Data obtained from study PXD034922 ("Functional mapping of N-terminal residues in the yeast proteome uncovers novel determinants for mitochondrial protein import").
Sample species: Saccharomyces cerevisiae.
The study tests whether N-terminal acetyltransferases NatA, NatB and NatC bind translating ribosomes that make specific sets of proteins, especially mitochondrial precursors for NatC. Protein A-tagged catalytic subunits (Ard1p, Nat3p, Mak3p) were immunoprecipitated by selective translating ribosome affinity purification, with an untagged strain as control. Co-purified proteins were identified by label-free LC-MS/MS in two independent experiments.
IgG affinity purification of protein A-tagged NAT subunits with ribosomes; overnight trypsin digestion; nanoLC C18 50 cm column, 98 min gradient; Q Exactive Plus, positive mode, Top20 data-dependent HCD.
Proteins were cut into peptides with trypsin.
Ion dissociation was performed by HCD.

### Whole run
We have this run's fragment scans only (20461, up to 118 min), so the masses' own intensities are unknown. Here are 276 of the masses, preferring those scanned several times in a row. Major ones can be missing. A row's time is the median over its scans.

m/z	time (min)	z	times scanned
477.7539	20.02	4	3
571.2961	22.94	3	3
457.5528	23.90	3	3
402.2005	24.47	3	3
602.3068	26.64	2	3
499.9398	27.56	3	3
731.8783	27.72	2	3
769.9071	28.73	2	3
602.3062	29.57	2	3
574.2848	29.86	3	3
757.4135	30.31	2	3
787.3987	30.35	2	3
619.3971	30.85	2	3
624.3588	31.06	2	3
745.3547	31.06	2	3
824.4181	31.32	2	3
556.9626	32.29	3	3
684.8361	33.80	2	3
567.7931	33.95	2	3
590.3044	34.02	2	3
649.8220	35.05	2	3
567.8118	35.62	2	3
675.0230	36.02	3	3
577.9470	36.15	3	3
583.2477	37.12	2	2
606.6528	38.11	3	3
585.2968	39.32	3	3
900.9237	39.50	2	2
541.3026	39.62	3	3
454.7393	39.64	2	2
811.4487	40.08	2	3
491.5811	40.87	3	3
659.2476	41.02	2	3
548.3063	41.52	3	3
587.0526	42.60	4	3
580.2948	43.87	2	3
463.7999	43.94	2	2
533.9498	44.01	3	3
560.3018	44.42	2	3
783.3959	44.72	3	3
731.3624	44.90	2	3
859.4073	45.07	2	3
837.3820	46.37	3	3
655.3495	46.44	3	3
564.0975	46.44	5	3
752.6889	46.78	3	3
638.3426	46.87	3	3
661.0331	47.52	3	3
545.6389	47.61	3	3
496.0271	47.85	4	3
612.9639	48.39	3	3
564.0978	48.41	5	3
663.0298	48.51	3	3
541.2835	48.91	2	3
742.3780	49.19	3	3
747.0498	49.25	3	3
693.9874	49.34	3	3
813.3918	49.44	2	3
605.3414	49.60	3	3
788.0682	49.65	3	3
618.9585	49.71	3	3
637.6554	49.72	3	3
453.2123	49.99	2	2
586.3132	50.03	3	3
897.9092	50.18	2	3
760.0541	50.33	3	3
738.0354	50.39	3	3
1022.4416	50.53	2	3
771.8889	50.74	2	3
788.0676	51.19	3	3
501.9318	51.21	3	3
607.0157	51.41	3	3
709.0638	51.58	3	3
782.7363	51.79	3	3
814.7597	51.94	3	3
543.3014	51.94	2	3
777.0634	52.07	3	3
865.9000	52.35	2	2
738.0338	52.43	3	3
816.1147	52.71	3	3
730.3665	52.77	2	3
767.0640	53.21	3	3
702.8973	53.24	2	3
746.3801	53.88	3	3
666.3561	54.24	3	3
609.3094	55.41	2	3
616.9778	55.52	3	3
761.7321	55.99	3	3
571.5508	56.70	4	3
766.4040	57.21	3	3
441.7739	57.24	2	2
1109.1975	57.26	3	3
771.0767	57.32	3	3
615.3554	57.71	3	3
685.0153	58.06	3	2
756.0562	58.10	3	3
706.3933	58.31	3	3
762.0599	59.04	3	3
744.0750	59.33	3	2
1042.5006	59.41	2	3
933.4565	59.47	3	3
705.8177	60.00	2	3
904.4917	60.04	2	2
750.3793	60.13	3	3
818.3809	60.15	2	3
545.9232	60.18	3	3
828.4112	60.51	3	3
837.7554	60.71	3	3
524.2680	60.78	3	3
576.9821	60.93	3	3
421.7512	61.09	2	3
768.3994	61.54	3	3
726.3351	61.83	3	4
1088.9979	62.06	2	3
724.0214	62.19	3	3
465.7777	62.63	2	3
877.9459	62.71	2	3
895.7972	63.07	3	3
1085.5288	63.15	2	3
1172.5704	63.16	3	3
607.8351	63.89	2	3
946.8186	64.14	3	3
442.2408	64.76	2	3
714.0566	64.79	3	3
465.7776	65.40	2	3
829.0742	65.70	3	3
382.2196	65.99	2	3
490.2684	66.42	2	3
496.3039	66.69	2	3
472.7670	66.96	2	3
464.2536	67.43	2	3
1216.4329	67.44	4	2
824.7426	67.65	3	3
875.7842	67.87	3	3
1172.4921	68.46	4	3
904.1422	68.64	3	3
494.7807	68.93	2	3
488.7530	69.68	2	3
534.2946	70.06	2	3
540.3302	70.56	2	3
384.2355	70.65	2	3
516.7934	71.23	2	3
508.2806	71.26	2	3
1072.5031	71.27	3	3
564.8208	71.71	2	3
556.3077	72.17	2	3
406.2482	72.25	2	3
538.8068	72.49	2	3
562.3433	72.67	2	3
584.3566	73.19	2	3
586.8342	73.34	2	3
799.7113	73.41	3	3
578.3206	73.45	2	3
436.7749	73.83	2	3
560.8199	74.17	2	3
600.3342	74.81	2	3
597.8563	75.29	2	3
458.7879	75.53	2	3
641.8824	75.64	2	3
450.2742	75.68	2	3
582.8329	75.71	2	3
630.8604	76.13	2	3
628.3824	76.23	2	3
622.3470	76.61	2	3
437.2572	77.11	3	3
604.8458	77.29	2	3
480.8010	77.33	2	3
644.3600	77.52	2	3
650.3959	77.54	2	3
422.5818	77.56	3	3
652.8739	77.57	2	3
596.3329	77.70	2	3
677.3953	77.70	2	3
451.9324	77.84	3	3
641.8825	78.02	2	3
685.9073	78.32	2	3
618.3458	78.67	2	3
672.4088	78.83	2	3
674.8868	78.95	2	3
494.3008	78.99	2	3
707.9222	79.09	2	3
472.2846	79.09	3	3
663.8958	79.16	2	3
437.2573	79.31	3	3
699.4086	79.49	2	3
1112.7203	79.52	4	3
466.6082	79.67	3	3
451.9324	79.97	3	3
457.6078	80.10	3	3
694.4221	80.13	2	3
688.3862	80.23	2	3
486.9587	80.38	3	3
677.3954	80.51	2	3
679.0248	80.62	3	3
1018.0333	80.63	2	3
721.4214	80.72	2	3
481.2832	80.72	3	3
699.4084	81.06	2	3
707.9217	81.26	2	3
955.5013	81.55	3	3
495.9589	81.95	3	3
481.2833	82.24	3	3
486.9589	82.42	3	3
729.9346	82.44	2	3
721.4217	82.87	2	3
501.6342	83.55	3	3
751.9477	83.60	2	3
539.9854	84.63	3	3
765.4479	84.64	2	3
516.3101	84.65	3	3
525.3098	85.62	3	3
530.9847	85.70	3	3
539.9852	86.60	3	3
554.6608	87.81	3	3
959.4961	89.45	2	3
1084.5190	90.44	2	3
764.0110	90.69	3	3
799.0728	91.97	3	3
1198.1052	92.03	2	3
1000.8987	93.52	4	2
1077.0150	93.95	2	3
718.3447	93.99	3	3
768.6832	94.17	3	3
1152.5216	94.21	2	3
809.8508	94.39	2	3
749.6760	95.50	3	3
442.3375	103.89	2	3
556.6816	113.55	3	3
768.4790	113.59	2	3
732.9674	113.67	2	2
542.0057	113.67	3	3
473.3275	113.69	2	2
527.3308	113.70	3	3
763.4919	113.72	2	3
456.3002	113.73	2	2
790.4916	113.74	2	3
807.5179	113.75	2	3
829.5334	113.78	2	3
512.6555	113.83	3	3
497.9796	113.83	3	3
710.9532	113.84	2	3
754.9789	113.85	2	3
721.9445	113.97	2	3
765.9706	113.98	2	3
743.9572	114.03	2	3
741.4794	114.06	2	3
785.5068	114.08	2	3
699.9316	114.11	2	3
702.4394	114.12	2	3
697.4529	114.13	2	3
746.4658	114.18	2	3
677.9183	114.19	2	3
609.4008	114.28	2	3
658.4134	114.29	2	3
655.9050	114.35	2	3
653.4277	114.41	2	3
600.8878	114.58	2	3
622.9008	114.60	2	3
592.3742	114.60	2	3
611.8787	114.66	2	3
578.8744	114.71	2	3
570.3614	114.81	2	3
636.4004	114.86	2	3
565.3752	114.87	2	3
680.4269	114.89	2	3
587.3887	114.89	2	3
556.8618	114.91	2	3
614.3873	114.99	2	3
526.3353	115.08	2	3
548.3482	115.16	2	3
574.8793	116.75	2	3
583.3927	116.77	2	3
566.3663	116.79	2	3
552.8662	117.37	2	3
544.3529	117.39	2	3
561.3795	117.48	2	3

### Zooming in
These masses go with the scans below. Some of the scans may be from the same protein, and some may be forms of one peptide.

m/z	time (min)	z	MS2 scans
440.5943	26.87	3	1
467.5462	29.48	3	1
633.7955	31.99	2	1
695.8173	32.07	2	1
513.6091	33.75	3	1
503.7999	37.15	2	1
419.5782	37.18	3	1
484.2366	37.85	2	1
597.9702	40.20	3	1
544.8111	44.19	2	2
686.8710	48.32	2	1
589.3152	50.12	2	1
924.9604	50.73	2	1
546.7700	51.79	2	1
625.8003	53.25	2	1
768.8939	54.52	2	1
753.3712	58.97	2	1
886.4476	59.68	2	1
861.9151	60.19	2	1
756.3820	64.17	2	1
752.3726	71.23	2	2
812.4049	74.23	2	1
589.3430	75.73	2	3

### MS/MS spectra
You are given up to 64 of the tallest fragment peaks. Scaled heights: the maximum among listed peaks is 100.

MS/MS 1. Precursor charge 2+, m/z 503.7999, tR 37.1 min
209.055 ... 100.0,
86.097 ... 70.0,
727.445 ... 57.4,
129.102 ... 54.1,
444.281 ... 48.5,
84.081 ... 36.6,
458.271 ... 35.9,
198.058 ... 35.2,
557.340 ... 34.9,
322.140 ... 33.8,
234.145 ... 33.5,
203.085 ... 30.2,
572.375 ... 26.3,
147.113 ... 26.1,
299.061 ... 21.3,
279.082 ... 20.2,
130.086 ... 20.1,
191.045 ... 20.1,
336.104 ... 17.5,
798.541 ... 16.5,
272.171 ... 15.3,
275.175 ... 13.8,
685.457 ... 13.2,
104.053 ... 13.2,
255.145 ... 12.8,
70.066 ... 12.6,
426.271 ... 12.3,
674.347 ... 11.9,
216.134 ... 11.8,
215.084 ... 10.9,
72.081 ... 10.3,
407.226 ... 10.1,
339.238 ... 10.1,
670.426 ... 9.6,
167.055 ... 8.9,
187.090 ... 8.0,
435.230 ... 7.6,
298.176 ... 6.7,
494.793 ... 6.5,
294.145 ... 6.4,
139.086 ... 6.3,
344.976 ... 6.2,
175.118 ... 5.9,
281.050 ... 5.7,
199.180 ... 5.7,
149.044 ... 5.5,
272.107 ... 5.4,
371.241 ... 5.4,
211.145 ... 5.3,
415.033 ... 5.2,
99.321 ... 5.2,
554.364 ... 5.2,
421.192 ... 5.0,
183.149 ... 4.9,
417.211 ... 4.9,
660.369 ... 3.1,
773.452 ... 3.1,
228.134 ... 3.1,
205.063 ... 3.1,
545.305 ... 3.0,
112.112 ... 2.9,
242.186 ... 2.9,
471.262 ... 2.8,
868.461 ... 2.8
Putative peptide: EGIIKPISK with a sodium ion in place of a proton (+21.982 Da) (unlocalised), probability 90%
Assigned peaks:
70.066	Imm-P
84.081	Imm-K-NH3
86.097	Imm-L/I
129.102	y1-H2O
130.086	y1-NH3
147.113	y1
183.149	internal PI-CO
191.045	b2-H2O
209.055	b2
211.145	internal PI
216.134	y2-H2O
234.145	y2
242.186	internal IK
294.145	a3
298.176	internal PIS
322.140	b3
339.238	internal IKP
417.211	b4-H2O
426.271	y4-H2O
444.281	y4
494.793	p-H2O^2
545.305	b5-H2O
554.364	y5-H2O
572.375	y5
660.369	b6
685.457	y6
773.452	b7
798.541	y7

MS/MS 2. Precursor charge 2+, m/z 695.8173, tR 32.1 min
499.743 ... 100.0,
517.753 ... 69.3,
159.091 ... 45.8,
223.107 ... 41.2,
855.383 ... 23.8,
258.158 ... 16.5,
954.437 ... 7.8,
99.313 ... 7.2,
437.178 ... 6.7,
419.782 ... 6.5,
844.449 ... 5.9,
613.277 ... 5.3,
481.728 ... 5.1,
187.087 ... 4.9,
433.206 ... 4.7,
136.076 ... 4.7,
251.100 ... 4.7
Putative peptide: SYWVNQDSTYK, probability 90%
Assigned peaks:
136.076	Imm-Y
159.091	Imm-W
223.107	a2
251.100	b2
437.178	b3
613.277	y5
855.383	y7
954.437	y8

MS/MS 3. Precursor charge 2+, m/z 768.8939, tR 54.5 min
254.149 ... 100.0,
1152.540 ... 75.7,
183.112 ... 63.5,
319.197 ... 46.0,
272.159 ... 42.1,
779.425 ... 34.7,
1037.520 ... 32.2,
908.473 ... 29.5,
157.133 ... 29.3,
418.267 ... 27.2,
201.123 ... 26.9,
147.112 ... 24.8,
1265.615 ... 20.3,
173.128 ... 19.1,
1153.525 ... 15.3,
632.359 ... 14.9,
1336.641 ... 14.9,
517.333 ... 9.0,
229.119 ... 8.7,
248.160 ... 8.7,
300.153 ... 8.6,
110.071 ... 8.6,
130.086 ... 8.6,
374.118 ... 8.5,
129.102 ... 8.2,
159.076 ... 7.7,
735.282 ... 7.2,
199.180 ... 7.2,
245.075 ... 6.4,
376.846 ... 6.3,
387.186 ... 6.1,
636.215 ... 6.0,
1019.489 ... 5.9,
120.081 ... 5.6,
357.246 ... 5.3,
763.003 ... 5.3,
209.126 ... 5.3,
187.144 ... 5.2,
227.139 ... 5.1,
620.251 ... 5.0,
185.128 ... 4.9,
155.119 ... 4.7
Putative peptide: LSALDEEFDVVATK, probability 99%
Assigned peaks:
120.081	Imm-F
129.102	y1-H2O
130.086	y1-NH3
147.112	y1
157.133	internal AL-CO
159.076	internal SA
173.128	a2
183.112	b2-H2O
185.128	internal AL
201.123	b2
229.119	internal LD
245.075	internal DE
248.160	y2
254.149	b3-H2O
272.159	b3
300.153	internal ALD
319.197	y3
374.118	internal DEE
387.186	internal SALD
418.267	y4
517.333	y5
632.359	y6
779.425	y7
908.473	y8
1037.520	y9
1152.540	y10
1265.615	y11

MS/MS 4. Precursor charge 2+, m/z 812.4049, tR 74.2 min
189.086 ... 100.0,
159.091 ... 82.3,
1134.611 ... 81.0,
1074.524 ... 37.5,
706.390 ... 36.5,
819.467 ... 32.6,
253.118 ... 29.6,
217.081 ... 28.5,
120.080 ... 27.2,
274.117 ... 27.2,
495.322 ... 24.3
Putative peptide: SESWSDLLRPVTSF, probability 90%
Assigned peaks:
120.080	Imm-F
159.091	Imm-W
189.086	a2
217.081	b2
253.118	y2
274.117	internal SW
706.390	y6
819.467	y7
1074.524	b9
1134.611	y10

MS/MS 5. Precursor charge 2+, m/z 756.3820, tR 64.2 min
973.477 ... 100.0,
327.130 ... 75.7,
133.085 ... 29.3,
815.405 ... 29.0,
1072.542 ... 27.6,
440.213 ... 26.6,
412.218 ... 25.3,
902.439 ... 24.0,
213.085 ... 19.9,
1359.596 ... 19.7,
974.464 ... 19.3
Putative peptide: DPNLVASPFGGYFK, probability 90%
Assigned peaks:
213.085	b2
327.130	b3
412.218	a4
440.213	b4
815.405	y7
902.439	y8
973.477	y9
1072.542	y10

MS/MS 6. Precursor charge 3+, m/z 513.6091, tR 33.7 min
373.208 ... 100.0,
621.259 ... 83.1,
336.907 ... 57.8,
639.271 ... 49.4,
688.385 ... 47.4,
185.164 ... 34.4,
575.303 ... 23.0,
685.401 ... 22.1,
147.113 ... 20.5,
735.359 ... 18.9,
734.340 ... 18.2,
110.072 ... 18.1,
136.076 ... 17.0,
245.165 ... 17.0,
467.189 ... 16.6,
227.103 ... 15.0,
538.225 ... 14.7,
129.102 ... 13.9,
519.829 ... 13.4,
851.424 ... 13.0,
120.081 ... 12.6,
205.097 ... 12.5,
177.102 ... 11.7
Putative peptide: DVHDATIVITTPEK, probability 99%
Assigned peaks:
110.072	Imm-H
129.102	y1-H2O
147.113	y1
227.103	internal PE
373.208	y3
467.189	b4
538.225	b5
575.303	y5
621.259	b6-H2O
639.271	b6
688.385	y6
734.340	b7-H2O
851.424	b8

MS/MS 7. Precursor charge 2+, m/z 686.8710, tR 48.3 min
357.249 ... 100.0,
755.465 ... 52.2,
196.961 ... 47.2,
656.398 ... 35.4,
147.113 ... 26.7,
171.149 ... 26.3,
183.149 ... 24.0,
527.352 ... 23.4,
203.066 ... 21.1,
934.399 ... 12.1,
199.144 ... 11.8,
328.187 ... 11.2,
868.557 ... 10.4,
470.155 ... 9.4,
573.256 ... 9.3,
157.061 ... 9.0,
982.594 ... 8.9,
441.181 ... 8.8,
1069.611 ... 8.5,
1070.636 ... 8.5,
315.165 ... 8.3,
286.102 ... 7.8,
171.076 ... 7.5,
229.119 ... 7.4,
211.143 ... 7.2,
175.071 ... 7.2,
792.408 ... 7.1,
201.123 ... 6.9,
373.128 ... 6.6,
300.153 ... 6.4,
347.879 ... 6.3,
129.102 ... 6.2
Putative peptide: SDTSNLVEGLPIK, probability 99%
Assigned peaks:
129.102	y1-H2O
147.113	y1
175.071	a2
183.149	internal LP-CO
201.123	internal VE-CO
203.066	b2
211.143	internal LP
229.119	internal VE
286.102	b3-H2O
300.153	internal EGL
315.165	internal SNL
357.249	y3
527.352	y5
656.398	y6
755.465	y7
868.557	y8
982.594	y9

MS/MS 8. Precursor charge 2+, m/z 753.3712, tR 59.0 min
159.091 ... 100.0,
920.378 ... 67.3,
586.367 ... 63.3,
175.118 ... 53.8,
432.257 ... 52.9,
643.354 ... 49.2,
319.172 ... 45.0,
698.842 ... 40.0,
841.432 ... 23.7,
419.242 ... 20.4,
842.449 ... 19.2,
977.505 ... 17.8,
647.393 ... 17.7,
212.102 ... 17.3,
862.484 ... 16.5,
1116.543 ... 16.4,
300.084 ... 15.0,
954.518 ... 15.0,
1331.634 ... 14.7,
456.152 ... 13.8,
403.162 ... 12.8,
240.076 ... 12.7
Putative peptide: no reliable match

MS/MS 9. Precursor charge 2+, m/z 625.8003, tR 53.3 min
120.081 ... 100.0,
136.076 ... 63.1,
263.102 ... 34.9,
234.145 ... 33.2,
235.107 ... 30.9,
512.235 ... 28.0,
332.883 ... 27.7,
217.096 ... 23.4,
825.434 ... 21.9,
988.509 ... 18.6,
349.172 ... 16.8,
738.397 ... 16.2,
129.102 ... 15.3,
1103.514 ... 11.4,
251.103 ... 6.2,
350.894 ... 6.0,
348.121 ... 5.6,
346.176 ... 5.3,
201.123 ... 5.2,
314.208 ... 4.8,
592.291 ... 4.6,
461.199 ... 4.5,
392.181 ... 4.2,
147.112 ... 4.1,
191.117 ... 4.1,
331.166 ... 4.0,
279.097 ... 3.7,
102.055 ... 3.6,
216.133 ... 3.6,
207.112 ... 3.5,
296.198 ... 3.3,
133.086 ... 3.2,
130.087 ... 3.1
Putative peptide: FDYSLLYDSK, probability 99%
Assigned peaks:
120.081	Imm-F
129.102	y1-H2O
130.087	y1-NH3
136.076	Imm-Y
147.112	y1
201.123	internal SL
216.133	y2-H2O
234.145	y2
235.107	a2
251.103	internal YS
263.102	b2
279.097	internal DY
296.198	internal SLL-H2O
314.208	internal SLL
349.172	y3
392.181	internal LYD
512.235	y4
738.397	y6
825.434	y7
988.509	y8
1103.514	y9

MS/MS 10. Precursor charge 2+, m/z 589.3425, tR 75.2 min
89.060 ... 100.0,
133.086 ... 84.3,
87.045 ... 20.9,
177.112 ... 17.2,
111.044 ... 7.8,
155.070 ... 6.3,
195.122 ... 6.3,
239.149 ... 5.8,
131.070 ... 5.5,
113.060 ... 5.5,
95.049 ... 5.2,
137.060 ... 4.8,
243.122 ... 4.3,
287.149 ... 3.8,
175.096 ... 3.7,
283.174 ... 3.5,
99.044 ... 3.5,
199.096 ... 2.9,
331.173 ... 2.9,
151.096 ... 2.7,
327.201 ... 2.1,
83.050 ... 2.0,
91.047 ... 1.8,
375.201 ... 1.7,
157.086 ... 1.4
Putative peptide: unassigned

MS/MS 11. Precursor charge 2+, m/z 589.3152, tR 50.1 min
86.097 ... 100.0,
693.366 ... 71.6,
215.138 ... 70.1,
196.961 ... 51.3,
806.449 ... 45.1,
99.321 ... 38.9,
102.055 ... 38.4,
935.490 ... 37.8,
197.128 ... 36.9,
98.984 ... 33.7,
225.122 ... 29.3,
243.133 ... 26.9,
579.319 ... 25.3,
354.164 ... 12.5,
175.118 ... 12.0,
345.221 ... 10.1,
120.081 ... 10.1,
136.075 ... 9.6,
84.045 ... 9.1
Putative peptide: ELEINSFGIR, probability 99%
Assigned peaks:
84.045	Imm-E-H2O
86.097	Imm-L/I
102.055	a1
120.081	Imm-F
175.118	y1
215.138	a2
225.122	b2-H2O
243.133	b2
345.221	y3
354.164	b3-H2O
579.319	y5
693.366	y6
806.449	y7
935.490	y8

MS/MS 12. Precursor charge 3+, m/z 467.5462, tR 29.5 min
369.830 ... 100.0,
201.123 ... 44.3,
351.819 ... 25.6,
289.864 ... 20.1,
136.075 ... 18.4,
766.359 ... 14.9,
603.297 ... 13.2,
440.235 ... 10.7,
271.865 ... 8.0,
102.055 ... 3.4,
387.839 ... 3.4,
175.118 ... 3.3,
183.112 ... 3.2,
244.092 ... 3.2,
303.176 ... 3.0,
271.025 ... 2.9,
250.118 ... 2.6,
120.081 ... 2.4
Putative peptide: DLENYYYHQR, probability 99%
Assigned peaks:
102.055	Imm-E
136.075	Imm-Y
175.118	y1
201.123	a2
303.176	y2
440.235	y3
603.297	y4
766.359	y5

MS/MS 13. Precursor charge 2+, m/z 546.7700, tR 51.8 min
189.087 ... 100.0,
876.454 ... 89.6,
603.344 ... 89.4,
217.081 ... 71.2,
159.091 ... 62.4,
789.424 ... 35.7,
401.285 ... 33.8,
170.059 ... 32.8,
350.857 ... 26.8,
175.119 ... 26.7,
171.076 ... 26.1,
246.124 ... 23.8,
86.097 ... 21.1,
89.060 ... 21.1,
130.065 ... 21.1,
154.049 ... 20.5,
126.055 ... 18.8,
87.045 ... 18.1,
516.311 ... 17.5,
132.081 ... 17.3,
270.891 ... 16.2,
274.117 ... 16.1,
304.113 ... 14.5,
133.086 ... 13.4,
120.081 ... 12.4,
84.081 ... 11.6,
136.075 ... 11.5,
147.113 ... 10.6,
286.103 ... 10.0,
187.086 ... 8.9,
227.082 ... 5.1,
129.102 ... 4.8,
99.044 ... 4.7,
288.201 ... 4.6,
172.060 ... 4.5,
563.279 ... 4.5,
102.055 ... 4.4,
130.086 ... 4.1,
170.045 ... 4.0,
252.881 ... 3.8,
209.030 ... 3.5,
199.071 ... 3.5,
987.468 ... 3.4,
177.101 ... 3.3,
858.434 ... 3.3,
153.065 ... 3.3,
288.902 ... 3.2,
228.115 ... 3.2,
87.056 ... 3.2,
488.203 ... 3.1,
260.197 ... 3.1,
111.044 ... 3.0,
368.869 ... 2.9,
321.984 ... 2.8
Against scan 4, the neutral mass is about 531.27 Da lighter. The peaks in common include that scan's b2. Shifted by that mass: that scan's y6 to 175.119 (y1 here), y7 to 288.201 (y2 here), y10 to 603.344 (y5 here).
Putative peptide: SESWSDLLR, probability 99%
Assigned peaks:
86.097	Imm-L/I
102.055	Imm-E
159.091	Imm-W
175.119	y1
189.087	a2
199.071	b2-H2O
217.081	b2
246.124	internal SW-CO
274.117	internal SW
286.103	b3-H2O
288.201	y2
304.113	b3
401.285	y3
516.311	y4
603.344	y5
789.424	y6
876.454	y7

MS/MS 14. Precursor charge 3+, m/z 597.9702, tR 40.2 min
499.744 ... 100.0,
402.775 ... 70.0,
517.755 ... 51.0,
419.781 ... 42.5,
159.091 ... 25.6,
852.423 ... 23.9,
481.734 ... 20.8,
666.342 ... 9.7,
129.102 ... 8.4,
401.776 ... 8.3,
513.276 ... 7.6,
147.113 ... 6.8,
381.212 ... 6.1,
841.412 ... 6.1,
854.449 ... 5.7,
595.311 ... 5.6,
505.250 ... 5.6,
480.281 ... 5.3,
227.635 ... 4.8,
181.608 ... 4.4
Putative peptide: no peptide assigned

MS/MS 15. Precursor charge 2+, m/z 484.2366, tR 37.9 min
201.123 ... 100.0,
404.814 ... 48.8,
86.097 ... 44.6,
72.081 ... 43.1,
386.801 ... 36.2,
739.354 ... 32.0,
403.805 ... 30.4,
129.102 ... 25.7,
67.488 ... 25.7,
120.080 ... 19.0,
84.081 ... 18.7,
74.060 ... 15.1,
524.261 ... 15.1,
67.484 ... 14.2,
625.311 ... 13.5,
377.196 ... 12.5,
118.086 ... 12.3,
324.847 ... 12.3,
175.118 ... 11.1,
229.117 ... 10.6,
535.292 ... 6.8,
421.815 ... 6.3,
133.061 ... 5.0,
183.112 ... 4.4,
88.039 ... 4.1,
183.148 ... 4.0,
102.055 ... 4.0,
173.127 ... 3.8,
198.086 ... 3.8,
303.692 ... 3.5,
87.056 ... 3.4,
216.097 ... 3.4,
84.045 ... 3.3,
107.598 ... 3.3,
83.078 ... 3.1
Putative peptide: DINTFAMR, probability 99%
Assigned peaks:
74.060	Imm-T
86.097	Imm-L/I
87.056	Imm-N
88.039	a1
120.080	Imm-F
175.118	y1
198.086	internal NT-H2O
201.123	a2
216.097	internal NT
229.117	b2
377.196	y3
524.261	y4
625.311	y5
739.354	y6

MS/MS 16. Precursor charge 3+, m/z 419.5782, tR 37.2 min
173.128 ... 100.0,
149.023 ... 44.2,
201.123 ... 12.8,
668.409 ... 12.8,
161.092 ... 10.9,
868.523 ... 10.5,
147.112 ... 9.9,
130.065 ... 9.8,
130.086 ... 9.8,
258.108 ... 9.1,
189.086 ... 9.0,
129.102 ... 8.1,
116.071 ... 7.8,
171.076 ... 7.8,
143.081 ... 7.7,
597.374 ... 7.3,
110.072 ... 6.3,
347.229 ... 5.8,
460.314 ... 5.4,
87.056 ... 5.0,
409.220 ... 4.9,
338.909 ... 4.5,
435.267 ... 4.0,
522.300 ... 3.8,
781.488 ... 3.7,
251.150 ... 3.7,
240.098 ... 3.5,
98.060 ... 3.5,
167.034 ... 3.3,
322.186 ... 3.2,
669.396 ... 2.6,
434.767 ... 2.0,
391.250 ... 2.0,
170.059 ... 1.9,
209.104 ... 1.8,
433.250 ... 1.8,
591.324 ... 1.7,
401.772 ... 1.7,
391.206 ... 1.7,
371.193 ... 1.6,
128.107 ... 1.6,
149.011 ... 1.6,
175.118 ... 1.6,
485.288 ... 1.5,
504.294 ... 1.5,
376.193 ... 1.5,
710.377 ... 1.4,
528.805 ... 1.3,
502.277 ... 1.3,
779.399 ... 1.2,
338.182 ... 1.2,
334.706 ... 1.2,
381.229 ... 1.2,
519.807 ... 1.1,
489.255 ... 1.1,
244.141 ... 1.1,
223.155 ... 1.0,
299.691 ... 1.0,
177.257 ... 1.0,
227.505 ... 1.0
Putative peptide: SLSTSLAHLSIK, probability 99%
Assigned peaks:
110.072	Imm-H
129.102	y1-H2O
130.086	y1-NH3
147.112	y1
161.092	internal ST-CO
171.076	internal ST-H2O
173.128	a2
189.086	internal ST
201.123	b2
209.104	internal AH
223.155	internal HL-CO
251.150	internal HL
322.186	internal LAH
334.706	y6^2
338.182	internal HLS
347.229	y3
371.193	b4-H2O
391.250	y7^2
409.220	internal SLAH
434.767	y8^2
435.267	internal LAHL
460.314	y4
485.288	y9^2
519.807	y10-H2O^2
528.805	y10^2
597.374	y5
668.409	y6
779.399	b8-H2O
781.488	y7
868.523	y8

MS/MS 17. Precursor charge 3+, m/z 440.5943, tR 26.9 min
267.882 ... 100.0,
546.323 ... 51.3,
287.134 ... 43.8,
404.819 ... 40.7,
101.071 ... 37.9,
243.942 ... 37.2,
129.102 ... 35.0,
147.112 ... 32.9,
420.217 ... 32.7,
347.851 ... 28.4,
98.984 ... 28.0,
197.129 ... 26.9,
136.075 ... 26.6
Putative peptide: KQYLQISQAIK, probability 90%
Assigned peaks:
101.071	Imm-Q
129.102	y1-H2O
136.075	Imm-Y
147.112	y1
287.134	internal SQA
420.217	b3
546.323	y5

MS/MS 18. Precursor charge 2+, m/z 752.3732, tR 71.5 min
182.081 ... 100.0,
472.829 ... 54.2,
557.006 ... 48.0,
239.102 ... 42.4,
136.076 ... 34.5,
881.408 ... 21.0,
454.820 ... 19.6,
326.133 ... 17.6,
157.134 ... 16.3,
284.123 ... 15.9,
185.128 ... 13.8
Putative peptide: AIPGEYVTYALSGY, probability 85%; alternatively something unlisted, probability 15%
Assigned peaks:
136.076	Imm-Y
157.134	a2
182.081	y1
185.128	b2
239.102	y2
284.123	internal PGE
326.133	y3

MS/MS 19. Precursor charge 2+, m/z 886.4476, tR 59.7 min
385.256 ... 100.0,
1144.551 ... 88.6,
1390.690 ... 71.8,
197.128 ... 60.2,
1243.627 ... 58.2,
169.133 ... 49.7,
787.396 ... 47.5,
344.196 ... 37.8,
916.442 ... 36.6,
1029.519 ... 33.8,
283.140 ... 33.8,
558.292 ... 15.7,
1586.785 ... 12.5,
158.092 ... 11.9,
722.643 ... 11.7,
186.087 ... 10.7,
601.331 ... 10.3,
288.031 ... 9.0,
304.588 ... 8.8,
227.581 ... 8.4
Putative peptide: NAPVFVDLEGETDPLR, probability 99%
Assigned peaks:
158.092	a2
169.133	internal PV-CO
186.087	b2
197.128	internal PV
283.140	b3
344.196	internal PVF
385.256	y3
558.292	internal PVFVD
601.331	y5
787.396	y7
916.442	y8
1029.519	y9
1144.551	y10
1243.627	y11
1390.690	y12
1586.785	y14

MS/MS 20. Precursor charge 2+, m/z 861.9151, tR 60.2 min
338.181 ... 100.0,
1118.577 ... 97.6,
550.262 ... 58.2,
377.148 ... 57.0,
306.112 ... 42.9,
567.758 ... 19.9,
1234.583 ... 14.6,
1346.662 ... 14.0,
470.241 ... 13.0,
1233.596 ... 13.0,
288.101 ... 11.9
Putative peptide: SSMAIDPQMLVPDYR, probability 90%
Assigned peaks:
288.101	b3-H2O
306.112	b3
338.181	y2
377.148	b4
470.241	internal PQML
550.262	y4
1118.577	y9
1233.596	y10
1346.662	y11

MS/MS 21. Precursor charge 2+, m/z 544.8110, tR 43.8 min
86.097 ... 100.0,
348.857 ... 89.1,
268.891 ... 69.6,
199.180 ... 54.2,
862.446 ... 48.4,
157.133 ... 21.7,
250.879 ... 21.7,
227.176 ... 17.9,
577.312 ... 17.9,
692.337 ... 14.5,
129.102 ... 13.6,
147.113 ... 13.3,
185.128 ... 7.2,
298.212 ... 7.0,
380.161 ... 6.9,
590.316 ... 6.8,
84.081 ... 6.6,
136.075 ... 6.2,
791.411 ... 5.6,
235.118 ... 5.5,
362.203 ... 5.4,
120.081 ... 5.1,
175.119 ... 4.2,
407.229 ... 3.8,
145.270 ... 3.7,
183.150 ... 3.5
Putative peptide: LIAVDTIGMR, probability 99%
Assigned peaks:
86.097	Imm-L/I
157.133	internal IA-CO
175.119	y1
185.128	internal IA
199.180	a2
227.176	b2
298.212	b3
577.312	y5
692.337	y6
791.411	y7
862.446	y8

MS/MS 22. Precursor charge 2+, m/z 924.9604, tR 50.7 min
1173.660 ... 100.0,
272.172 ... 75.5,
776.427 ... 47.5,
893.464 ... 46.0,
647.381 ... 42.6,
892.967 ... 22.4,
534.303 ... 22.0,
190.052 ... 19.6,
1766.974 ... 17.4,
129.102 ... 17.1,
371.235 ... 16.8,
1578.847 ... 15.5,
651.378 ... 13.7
Putative peptide: (ac)-M(ox)ENDKGQLVELYVPR, probability 99%
Assigned peaks:
190.052	b1
272.172	y2
371.235	y3
534.303	y4
647.381	y5
651.378	y11^2
776.427	y6
1173.660	y10

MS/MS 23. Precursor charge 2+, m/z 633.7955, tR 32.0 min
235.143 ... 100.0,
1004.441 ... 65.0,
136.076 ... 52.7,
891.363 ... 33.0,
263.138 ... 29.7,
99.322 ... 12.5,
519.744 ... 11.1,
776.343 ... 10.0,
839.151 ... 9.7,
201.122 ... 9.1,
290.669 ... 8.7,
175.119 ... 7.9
Putative peptide: YVLDDEEVER, probability 90%
Assigned peaks:
136.076	Imm-Y
175.119	y1
235.143	a2
263.138	b2
776.343	y6
891.363	y7
1004.441	y8

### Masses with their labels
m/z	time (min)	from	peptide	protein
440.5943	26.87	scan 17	KQYLQISQAIK	MYO2
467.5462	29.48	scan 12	DLENYYYHQR	BEM2
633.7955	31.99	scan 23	YVLDDEEVER	PWP1
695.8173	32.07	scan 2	SYWVNQDSTYK	RPL15A (or a close relative)
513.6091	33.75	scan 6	DVHDATIVITTPEK	SLH1
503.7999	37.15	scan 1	EGIIKPISK plus a sodium ion in place of a proton (+21.982 Da), site not determined	RPS25A (or a close relative)
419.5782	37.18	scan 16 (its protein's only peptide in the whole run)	SLSTSLAHLSIK	MSO1 (rests on one peptide)
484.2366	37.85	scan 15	DINTFAMR	NOP56
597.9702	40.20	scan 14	unassigned	-
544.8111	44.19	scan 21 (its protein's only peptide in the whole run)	LIAVDTIGMR	RPO41 (rests on one peptide)
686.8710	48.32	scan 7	SDTSNLVEGLPIK	NOC3
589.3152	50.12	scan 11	ELEINSFGIR	BOI1
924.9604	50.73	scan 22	(ac)-M(ox)ENDKGQLVELYVPR	RPS21A (or a close relative)
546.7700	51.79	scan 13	SESWSDLLR	CDC33
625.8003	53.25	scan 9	FDYSLLYDSK	BEM2
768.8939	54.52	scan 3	LSALDEEFDVVATK	SHE2
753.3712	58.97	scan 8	unassigned	-
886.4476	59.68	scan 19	NAPVFVDLEGETDPLR	RPO26
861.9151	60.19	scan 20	SSMAIDPQMLVPDYR	BEM2
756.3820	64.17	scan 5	DPNLVASPFGGYFK	NEW1
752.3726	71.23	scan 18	AIPGEYVTYALSGY	RPS21A
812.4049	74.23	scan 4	SESWSDLLRPVTSF	CDC33
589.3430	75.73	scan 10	unassigned	-

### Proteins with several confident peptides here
- Scans 4 and 13: 2 peptides of Eukaryotic translation initiation factor 4E (CDC33, P07260). These scans cover residues 55-68 of its 213 residues.
- Scans 9, 12 and 20: 3 peptides of GTPase-activating protein BEM2/IPL2 (BEM2, P39960). These scans cover residues 306-320, 615-624 and 1109-1118 of its 2167 residues.
- Scans 18 and 22: 2 peptides of Small ribosomal subunit protein eS21A (RPS21A, P0C0V8). These scans cover residues 1-15 and 45-58 of its 87 residues. 1 of the peptides could also come from a close relative.